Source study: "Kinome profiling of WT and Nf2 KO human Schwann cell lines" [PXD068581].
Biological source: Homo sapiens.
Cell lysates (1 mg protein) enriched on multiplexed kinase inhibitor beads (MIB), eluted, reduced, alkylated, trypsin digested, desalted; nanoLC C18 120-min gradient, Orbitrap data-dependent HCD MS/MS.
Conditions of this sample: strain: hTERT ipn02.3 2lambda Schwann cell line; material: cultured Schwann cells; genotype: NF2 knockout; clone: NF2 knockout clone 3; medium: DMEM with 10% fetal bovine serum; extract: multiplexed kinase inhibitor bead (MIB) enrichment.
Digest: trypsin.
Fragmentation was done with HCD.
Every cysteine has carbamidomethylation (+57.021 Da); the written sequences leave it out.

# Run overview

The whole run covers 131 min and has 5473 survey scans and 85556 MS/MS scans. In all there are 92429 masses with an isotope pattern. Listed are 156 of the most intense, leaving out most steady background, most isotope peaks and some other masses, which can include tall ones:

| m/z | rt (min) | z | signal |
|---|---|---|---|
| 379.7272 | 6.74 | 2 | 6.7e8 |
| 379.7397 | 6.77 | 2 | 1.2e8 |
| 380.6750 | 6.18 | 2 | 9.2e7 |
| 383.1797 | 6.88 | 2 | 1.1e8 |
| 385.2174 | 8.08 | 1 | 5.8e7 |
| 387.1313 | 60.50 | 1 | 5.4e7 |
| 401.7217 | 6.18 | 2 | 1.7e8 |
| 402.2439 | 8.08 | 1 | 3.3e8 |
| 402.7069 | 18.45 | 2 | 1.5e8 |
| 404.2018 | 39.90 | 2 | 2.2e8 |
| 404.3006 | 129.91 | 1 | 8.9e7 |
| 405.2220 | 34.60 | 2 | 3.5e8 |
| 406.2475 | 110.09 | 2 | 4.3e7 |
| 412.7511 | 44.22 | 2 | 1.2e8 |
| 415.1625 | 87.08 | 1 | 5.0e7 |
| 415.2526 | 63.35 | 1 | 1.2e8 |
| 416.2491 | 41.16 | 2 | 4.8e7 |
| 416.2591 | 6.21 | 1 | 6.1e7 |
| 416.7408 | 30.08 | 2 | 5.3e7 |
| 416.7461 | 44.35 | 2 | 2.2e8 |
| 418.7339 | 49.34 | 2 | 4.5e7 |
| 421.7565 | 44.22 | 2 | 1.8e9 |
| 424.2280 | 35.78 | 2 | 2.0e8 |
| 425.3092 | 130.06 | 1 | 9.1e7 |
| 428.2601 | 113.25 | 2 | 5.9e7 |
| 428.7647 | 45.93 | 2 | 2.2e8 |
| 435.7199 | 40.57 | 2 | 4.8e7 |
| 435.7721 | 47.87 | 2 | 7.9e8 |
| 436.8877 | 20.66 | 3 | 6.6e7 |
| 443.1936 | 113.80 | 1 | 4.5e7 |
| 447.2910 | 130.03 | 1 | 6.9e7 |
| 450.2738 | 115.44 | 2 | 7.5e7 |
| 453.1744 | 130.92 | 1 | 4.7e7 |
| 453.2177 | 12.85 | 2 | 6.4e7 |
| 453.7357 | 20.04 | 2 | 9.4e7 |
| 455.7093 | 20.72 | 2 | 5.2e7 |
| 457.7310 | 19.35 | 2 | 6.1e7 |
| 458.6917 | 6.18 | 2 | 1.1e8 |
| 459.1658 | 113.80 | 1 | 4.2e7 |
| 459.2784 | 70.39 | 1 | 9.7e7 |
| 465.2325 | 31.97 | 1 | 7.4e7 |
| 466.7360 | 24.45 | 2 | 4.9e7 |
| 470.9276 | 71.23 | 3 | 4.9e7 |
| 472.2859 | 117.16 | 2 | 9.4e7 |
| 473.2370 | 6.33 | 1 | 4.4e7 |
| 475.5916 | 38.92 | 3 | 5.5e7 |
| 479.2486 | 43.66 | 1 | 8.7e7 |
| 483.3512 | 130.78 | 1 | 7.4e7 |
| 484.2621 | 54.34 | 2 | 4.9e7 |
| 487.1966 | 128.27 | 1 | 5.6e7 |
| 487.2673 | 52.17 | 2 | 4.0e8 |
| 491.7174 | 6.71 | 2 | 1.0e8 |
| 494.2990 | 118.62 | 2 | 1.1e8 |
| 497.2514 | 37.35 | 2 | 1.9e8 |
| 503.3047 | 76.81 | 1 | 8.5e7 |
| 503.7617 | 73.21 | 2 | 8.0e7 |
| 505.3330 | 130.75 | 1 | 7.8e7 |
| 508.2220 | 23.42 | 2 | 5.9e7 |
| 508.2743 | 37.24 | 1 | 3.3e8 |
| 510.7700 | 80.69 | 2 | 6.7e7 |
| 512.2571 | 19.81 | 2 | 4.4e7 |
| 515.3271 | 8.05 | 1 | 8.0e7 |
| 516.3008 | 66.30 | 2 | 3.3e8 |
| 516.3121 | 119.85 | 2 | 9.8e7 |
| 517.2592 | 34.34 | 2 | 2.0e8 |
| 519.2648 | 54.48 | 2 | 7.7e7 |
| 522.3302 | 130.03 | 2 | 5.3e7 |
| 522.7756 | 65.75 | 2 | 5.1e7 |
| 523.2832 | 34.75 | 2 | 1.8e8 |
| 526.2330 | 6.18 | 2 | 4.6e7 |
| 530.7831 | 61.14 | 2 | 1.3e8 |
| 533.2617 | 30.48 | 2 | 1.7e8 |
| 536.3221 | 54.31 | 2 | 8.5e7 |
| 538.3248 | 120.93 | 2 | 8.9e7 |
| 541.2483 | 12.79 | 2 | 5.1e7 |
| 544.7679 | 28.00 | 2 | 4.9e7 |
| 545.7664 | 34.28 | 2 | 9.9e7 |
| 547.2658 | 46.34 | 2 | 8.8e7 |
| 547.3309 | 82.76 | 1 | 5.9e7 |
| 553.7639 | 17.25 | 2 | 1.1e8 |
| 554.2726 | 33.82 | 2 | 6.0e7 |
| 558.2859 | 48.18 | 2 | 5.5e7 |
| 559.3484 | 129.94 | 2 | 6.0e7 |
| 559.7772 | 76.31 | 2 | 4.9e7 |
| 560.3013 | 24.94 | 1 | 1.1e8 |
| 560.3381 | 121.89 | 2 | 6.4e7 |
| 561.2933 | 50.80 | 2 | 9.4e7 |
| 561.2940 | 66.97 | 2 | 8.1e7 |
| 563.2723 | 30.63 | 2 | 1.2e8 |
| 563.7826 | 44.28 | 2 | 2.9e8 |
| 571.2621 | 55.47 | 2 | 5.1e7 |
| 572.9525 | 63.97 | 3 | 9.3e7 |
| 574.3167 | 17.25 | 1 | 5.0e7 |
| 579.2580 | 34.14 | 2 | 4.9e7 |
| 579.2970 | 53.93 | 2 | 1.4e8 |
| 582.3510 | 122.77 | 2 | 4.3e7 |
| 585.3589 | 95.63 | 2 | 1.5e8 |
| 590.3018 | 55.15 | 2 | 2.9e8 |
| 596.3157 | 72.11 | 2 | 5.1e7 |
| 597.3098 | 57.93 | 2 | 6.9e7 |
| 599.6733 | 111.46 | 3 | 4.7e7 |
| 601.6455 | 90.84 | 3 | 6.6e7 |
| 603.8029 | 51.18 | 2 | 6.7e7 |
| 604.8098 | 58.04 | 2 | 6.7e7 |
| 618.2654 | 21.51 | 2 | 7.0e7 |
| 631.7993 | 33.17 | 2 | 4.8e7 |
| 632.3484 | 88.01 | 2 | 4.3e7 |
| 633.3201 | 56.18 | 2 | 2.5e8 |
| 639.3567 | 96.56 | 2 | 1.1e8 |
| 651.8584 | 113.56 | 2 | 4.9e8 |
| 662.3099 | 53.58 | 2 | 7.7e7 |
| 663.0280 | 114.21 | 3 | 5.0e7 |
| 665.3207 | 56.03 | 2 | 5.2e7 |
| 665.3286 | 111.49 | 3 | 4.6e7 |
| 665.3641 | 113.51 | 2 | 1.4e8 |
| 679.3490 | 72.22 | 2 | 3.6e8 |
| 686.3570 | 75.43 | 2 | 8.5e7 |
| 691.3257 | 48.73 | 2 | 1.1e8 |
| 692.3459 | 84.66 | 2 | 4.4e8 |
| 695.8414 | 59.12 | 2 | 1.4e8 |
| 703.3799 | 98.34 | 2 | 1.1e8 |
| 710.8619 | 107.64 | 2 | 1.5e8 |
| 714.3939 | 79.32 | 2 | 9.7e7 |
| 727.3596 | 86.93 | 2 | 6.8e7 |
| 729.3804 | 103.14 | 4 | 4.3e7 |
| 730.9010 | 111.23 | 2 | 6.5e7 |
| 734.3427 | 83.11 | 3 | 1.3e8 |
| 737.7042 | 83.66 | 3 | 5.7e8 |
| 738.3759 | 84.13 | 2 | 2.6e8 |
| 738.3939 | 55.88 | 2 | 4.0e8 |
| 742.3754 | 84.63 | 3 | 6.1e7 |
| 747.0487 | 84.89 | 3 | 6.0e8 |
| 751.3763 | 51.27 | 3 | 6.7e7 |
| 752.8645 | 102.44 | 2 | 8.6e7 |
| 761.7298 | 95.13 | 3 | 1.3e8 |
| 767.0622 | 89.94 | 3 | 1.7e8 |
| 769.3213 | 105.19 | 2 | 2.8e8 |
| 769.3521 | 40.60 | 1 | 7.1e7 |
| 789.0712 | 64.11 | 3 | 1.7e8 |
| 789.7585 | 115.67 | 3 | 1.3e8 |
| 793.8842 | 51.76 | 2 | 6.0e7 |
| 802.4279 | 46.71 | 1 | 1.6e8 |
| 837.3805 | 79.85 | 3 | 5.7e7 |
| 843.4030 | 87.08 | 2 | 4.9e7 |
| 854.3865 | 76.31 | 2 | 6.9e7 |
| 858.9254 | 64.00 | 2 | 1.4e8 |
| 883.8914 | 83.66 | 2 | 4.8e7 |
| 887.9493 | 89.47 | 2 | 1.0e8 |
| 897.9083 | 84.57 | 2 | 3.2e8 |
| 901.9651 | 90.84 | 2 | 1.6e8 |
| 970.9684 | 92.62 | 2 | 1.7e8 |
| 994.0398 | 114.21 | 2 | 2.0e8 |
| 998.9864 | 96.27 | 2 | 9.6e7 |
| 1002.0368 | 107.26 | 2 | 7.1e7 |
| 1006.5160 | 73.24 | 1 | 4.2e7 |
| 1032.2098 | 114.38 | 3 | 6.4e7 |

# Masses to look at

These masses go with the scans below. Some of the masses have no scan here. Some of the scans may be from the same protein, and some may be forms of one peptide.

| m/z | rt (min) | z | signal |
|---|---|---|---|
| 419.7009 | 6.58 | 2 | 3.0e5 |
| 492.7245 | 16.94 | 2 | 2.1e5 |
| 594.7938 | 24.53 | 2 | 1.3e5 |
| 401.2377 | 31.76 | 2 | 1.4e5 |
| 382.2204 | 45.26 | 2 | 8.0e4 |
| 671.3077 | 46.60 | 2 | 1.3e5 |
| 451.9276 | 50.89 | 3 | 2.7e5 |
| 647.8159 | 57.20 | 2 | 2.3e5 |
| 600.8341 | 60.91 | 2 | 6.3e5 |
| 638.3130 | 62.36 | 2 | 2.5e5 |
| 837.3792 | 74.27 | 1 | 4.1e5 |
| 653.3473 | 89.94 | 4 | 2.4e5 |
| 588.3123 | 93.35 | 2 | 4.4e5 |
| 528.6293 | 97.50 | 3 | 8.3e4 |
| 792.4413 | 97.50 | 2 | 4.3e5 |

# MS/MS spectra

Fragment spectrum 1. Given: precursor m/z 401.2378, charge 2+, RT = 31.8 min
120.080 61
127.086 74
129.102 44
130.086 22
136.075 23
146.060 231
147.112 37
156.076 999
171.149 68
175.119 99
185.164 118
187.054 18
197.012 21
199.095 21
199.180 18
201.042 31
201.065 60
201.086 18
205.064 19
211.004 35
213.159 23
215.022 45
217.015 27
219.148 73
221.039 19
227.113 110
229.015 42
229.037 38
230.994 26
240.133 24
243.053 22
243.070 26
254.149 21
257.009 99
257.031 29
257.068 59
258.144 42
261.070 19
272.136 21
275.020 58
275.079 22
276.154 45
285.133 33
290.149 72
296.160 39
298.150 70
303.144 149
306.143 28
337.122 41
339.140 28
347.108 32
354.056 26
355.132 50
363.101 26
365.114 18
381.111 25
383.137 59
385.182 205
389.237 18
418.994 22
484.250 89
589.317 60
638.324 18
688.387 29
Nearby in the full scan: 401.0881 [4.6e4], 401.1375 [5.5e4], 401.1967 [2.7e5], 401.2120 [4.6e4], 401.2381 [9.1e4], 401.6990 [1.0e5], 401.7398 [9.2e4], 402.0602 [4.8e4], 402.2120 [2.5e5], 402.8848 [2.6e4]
Matched peaks: 147.11: y1 +K | 276.15: y2 +E | 389.24: y3 +I | 589.32: y5 +EA | 688.39: y6 +V | 213.16: b2 +LV | 129.10: y1-18 | 130.09: y1-17 | 258.14: y2-18 | 185.16: a2
Candidate: LVEAIEK - 0.35; else IVALEEK - 0.35
The fragments do not clearly separate these candidates.

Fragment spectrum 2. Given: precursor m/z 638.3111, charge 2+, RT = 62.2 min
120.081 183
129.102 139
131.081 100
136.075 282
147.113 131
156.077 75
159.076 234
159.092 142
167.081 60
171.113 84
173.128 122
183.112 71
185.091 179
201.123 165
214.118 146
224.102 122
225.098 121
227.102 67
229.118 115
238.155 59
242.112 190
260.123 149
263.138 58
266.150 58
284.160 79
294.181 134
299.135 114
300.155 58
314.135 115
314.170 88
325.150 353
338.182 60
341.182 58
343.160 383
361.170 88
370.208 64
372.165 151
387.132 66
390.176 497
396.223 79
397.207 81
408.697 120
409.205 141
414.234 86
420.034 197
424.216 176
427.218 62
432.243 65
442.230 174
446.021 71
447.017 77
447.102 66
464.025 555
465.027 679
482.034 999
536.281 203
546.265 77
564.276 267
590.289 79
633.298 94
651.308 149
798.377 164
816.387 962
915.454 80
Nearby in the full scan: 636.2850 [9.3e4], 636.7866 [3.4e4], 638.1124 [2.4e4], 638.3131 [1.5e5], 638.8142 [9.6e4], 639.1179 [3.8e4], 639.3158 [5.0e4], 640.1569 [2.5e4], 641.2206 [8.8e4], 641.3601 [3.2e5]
Matched peaks: 390.18: y3 +HSF | 590.29: y5 +SI | 816.39: y7 +PE | 408.70: y7^2 | 915.45: y8 +V | 159.08: b2 +TG | 260.12: b3 +T | 361.17: b4 +T | 372.17: y3-18 | 798.38: y7-18 | 242.11: b3-18 | 343.16: b4-18 | 442.23: b5-18 | 131.08: a2 | 314.14: internal-PES | 338.18: internal-SIH | 427.22: internal-TVPE | 564.28: internal-PESIH | 651.31: internal-PESIHS | 120.08: Imm-F
Candidate: TGTTVPESIHSF - 0.99

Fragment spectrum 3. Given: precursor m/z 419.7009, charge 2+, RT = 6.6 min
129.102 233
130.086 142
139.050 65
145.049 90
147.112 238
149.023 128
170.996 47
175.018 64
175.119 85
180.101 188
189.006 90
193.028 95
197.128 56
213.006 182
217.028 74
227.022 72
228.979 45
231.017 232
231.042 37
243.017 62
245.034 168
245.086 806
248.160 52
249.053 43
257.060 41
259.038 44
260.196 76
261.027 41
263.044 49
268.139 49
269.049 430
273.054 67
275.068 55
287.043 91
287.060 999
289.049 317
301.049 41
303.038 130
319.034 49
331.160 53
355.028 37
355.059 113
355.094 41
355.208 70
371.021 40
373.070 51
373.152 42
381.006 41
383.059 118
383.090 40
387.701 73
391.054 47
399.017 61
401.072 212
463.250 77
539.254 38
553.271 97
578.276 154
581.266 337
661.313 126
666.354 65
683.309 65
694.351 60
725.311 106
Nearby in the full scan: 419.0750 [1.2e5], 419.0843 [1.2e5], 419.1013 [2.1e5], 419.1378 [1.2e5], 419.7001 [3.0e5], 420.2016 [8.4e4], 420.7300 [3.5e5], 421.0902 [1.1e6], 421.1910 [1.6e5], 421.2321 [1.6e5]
Matched peaks: 147.11: y1 +K | 248.16: y2 +T | 463.25: y4 +TN | 578.28: y5 +D | 725.31: y6 +M(ox) | 129.10: y1-18 | 130.09: y1-17 | 661.31: y6-64 | 197.13: b2-64 | 387.70: p-64^2
Candidate: LM(ox)DTNTK - 0.90

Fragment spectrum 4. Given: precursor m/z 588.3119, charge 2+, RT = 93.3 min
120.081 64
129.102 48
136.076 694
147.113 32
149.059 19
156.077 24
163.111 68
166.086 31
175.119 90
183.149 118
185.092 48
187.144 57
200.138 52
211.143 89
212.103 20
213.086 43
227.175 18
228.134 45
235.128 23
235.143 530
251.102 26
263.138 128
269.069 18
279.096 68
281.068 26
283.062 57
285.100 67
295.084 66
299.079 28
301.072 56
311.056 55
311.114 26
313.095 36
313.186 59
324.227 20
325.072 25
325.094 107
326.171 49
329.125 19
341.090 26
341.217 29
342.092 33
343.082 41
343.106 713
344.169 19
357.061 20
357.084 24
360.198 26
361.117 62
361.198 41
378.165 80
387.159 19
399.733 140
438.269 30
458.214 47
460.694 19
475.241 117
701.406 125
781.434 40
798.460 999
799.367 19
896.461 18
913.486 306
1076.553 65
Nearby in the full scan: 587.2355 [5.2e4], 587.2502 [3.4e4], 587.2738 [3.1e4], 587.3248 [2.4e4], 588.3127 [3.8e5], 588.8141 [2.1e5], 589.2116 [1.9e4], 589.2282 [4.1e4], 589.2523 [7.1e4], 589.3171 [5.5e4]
Matched peaks: 175.12: y1 +R | 361.20: y2 +W | 475.24: y3 +N | 701.41: y5 +LL | 798.46: y6 +P | 399.73: y6^2 | 913.49: y7 +D | 1076.55: y8 +Y | 263.14: b2 +VY | 378.17: b3 +D | 344.17: y2-17 | 458.21: y3-17 | 781.43: y6-17 | 896.46: y7-17 | 235.14: a2 | 183.15: internal-PL-28 | 185.09: internal-DP-28 | 200.14: internal-LN-28 | 211.14: internal-PL | 213.09: internal-DP | 227.18: internal-LL | 228.13: internal-LN | 251.10: internal-YD-28 | 279.10: internal-YD | 324.23: internal-PLL | 326.17: internal-DPL | 341.22: internal-LLN | 438.27: internal-PLLN | 136.08: Imm-Y
Candidate: VYDPLLNWR - 0.99

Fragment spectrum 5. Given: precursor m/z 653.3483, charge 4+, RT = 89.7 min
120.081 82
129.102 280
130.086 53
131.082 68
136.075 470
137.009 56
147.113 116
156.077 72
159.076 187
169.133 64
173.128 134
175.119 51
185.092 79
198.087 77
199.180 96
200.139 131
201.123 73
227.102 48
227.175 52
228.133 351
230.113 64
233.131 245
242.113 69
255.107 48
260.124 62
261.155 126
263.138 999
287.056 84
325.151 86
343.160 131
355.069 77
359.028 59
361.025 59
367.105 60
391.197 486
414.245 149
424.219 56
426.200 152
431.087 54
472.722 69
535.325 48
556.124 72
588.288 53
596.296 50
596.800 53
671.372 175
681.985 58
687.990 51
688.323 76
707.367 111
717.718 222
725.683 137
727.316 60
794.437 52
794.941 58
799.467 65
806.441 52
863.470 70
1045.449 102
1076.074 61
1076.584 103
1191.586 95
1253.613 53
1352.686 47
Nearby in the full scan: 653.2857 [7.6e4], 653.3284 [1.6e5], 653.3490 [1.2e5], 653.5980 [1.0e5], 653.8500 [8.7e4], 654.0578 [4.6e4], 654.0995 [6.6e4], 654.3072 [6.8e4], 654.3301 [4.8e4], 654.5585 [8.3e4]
Against scan 2, this peptide measures about 1334.76 Da heavier. Recurring here: that scan's b2 and b3. Shifted by that mass, divided by the ion's charge: scan 2's y7^2 to 1076.07 (y20^2 here).
Matched peaks: 147.11: y1 +K | 261.16: y2 +N | 131.08: y2^2 | 671.37: y6 | 799.47: y7 +K | 794.44: y15^2 | 1076.07: y20^2 | 717.72: y20^3 | 159.08: b2 +TG | 260.12: b3 +T | 129.10: y1-18 | 130.09: y1-17 | 242.11: b3-18 | 343.16: b4-18 | 1352.69: b13-18 | 120.08: Imm-F | 794.94: y15^2 isotope | 1076.58: y20^2 isotope
Candidate: TGTTVPESIHSFIGDGLVKPEALNK - 0.90

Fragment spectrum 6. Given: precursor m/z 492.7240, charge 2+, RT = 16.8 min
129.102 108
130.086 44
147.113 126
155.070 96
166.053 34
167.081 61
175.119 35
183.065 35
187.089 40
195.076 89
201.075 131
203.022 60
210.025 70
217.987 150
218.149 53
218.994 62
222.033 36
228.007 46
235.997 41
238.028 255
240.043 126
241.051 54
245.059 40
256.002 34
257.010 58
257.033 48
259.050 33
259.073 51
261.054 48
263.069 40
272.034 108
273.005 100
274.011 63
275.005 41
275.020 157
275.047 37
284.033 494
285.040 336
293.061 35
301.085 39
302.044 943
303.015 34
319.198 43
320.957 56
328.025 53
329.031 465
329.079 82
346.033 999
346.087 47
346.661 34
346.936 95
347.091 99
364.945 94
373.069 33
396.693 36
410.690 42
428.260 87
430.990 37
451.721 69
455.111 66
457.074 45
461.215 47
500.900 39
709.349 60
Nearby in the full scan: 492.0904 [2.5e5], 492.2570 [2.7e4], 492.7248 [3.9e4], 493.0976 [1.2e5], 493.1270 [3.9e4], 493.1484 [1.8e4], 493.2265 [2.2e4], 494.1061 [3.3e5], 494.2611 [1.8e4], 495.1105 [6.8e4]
Matched peaks: 147.11: y1 +K | 218.15: y2 +A | 319.20: y3 +T | 709.35: y6 +NFE | 129.10: y1-18 | 130.09: y1-17 | 346.66: y6-17^2 | 259.07: b2-17
Candidate: QM(ox)NFETAK - 0.65

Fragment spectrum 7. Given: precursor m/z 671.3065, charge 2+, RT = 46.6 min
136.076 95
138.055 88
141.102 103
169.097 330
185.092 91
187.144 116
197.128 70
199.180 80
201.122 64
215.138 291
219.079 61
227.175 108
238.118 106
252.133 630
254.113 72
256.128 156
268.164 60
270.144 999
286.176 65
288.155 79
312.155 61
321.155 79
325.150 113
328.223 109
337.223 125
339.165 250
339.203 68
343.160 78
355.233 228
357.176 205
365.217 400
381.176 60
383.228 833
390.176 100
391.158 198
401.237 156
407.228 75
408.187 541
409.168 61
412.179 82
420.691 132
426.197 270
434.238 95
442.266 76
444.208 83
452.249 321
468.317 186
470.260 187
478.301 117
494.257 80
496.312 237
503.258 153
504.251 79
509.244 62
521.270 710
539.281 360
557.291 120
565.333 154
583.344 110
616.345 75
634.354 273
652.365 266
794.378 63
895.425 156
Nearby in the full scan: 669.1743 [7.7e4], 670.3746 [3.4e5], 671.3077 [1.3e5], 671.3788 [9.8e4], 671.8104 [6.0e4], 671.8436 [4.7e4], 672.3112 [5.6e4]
Matched peaks: 509.24: y4 | 794.38: y7 +GLD | 895.43: y8 +T | 219.08: b2 +AM(ox) | 321.16: y2-17 | 136.08: Imm-Y
Candidate: AM(ox)EVTGLDGNYR - 0.50

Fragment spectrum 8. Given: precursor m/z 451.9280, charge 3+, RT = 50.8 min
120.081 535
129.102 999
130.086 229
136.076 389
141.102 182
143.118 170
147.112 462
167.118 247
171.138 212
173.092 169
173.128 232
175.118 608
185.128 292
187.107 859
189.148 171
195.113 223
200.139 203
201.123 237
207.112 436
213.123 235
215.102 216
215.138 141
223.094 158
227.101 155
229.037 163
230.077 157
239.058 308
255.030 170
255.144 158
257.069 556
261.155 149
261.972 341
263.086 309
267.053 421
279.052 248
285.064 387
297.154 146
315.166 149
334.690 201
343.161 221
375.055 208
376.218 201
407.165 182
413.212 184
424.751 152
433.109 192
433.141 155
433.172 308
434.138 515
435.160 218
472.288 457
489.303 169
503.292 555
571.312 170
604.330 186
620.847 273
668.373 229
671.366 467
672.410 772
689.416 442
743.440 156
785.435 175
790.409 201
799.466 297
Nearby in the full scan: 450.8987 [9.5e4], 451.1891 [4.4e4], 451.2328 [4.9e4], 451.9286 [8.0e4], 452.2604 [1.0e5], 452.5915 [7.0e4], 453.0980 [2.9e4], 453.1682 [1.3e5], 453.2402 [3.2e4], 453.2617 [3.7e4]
Relative to scan 5, the neutral mass is about 1256.60 Da lighter. The peaks in common include that scan's y1, y2, y6 and y7.
Matched peaks: 147.11: y1 +K | 261.16: y2 +N | 671.37: y6 | 799.47: y7 +K | 620.85: y12^2 | 343.16: b4 | 604.33: b12^2 | 129.10: y1-18 | 130.09: y1-17 | 143.12: a2 | 315.17: a4
Candidate: IGDGLVKPEALNK - 0.90

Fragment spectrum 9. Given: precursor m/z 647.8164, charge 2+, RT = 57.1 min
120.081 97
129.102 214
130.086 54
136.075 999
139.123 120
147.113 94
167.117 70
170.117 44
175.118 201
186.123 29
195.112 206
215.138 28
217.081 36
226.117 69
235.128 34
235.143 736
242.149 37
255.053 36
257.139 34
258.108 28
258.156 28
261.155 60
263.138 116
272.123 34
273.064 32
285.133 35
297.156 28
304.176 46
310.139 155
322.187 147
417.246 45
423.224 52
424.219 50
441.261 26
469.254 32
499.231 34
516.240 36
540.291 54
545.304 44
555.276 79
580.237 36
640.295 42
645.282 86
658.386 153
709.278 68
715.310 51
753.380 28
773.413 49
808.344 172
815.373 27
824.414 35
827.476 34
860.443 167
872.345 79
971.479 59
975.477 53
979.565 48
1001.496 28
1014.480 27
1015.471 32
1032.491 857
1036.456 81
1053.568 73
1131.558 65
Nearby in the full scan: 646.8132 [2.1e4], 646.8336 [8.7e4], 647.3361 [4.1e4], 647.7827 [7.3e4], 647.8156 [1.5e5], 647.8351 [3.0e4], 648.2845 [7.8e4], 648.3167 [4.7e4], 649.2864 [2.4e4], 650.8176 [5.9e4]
Matched peaks: 175.12: y1 +R | 417.25: y3 +LE | 545.30: y4 +Q | 658.39: y5 +L | 773.41: y6 +D | 860.44: y7 +S | 975.48: y8 +D | 1032.49: y9 +G | 1131.56: y10 +V | 263.14: b2 +YV | 1014.48: y9-18 | 1015.47: y9-17 | 235.14: a2 | 242.15: internal-LQ | 272.12: internal-VGD | 136.08: Imm-Y
Candidate: YVGDSDLQLER - 0.99

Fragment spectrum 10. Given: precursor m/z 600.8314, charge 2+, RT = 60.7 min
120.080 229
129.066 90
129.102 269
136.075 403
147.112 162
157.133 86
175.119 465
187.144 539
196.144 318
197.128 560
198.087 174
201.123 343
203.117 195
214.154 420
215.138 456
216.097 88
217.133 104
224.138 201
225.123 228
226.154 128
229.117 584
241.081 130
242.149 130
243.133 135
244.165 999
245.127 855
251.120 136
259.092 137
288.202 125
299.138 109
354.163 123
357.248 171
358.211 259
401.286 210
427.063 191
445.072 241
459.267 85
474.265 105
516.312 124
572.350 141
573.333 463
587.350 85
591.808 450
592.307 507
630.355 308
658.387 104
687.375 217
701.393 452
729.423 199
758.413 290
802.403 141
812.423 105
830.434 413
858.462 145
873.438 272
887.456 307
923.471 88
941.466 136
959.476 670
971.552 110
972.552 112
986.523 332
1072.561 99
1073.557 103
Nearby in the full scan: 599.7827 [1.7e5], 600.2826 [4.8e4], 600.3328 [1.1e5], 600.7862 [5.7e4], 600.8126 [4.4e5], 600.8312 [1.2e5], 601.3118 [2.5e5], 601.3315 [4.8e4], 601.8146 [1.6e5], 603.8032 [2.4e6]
Matched peaks: 175.12: y1 +R | 288.20: y2 +L | 573.33: y5 +PTS | 802.40: y7 +ND | 873.44: y8 +A | 986.52: y9 +L | 215.14: b2 +TL | 358.21: y3-17 | 197.13: b2-18 | 187.14: a2
Candidate: TLLANDPTSLR - 0.98

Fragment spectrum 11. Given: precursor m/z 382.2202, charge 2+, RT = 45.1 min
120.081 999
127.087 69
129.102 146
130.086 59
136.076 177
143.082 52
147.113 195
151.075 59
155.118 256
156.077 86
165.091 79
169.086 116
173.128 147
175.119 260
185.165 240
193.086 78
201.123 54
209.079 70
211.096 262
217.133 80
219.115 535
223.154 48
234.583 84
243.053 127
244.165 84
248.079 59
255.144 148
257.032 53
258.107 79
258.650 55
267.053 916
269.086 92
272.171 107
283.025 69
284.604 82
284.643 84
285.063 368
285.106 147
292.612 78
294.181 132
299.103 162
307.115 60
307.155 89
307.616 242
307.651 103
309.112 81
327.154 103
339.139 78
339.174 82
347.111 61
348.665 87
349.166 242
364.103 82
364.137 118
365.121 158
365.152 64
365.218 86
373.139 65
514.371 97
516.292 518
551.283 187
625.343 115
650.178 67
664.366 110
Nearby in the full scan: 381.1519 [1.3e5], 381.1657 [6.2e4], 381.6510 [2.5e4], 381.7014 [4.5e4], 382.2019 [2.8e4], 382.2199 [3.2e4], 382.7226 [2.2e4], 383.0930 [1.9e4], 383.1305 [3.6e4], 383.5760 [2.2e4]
Matched peaks: 147.11: y1 +K | 294.18: y2 +F | 365.22: y3 +A | 551.28: y5 +AD | 664.37: y6 +L | 129.10: y1-18 | 130.09: y1-17 | 185.17: a2 | 258.11: internal-ADA | 120.08: Imm-F
Candidate: VLADAFK - 0.80

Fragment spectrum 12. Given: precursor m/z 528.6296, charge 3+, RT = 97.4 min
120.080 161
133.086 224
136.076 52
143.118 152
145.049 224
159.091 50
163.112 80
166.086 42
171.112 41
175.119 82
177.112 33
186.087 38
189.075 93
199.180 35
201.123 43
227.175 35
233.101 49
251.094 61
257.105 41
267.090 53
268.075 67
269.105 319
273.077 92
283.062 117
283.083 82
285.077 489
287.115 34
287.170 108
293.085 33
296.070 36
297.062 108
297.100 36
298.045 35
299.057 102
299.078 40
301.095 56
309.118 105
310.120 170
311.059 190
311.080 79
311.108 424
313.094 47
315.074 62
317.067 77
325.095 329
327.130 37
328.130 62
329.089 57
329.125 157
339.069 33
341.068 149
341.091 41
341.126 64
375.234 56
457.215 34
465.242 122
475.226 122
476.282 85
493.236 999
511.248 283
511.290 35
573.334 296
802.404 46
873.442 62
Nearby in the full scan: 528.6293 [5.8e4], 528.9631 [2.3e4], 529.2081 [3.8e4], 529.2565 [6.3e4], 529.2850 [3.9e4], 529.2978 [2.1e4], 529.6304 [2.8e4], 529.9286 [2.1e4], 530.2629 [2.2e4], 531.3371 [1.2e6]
Compared with scan 10, this peptide measures about 383.22 Da heavier. Shared peaks include scan 10's y1, y5, y7 and y8.
Matched peaks: 175.12: y1 +R | 375.23: y3 +SL | 476.28: y4 +T | 573.33: y5 +P | 287.17: y5^2 | 802.40: y7 +ND | 873.44: y8 +A | 171.11: b2 +GL | 143.12: a2
Candidate: GLVNTLLANDPTSLR - 0.90

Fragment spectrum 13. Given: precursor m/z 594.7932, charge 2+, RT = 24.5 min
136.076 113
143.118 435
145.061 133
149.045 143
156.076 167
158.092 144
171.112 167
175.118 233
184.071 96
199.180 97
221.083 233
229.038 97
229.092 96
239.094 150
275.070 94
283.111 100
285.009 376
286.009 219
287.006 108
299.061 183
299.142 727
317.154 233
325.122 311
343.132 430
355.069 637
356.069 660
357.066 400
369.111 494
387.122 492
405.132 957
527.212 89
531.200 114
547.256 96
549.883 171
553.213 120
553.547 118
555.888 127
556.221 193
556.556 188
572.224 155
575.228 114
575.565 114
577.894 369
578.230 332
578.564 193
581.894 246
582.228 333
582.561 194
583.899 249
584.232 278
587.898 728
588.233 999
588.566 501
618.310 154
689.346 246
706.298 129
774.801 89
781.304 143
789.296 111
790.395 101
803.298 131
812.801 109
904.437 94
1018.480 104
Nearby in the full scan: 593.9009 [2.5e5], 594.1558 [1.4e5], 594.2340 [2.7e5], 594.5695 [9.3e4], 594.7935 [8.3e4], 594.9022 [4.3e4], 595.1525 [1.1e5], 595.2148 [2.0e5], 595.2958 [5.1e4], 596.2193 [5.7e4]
Matched peaks: 618.31: y6 | 689.35: y7 +A | 790.40: y8 +T | 904.44: y9 +N | 1018.48: y10 +N | 171.11: b2 +AV | 143.12: a2
Candidate: AVNNTAGDDLAK - 0.80

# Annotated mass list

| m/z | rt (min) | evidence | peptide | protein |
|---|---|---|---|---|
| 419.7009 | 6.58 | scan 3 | LM(ox)DTNTK | MTOR |
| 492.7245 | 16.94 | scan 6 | QM(ox)NFETAK (uncertain) | VDAC1, if the peptide is right |
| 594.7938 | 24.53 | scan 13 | AVNNTAGDDLAK (uncertain) | MTOR, if the peptide is right |
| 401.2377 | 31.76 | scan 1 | LVEAIEK (only a guess) | PIK3R1 (or a close relative), if the peptide is right |
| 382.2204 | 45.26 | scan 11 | VLADAFK (uncertain) | PIK3R1, if the peptide is right |
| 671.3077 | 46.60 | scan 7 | AM(ox)EVTGLDGNYR (uncertain) | MTOR, if the peptide is right |
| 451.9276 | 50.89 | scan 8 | IGDGLVKPEALNK | MTOR |
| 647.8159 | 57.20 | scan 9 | YVGDSDLQLER | TUBB3 |
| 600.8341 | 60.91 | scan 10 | TLLANDPTSLR | MTOR |
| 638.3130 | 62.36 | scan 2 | TGTTVPESIHSF | MTOR |
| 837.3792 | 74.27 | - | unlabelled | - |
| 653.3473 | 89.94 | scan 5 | TGTTVPESIHSFIGDGLVKPEALNK | MTOR |
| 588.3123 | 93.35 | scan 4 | VYDPLLNWR | MTOR |
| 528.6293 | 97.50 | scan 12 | GLVNTLLANDPTSLR | MTOR |
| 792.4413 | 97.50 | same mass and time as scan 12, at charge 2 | GLVNTLLANDPTSLR | MTOR |

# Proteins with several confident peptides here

- Scans 2, 3, 4, 5, 8, 10 and 12: 7 peptides of Serine/threonine-protein kinase mTOR (MTOR, P42345). These scans cover residues 2203-2217, 2422-2437 and 2471-2495 of its 2549 residues. Scans 7 and 13 may belong here too.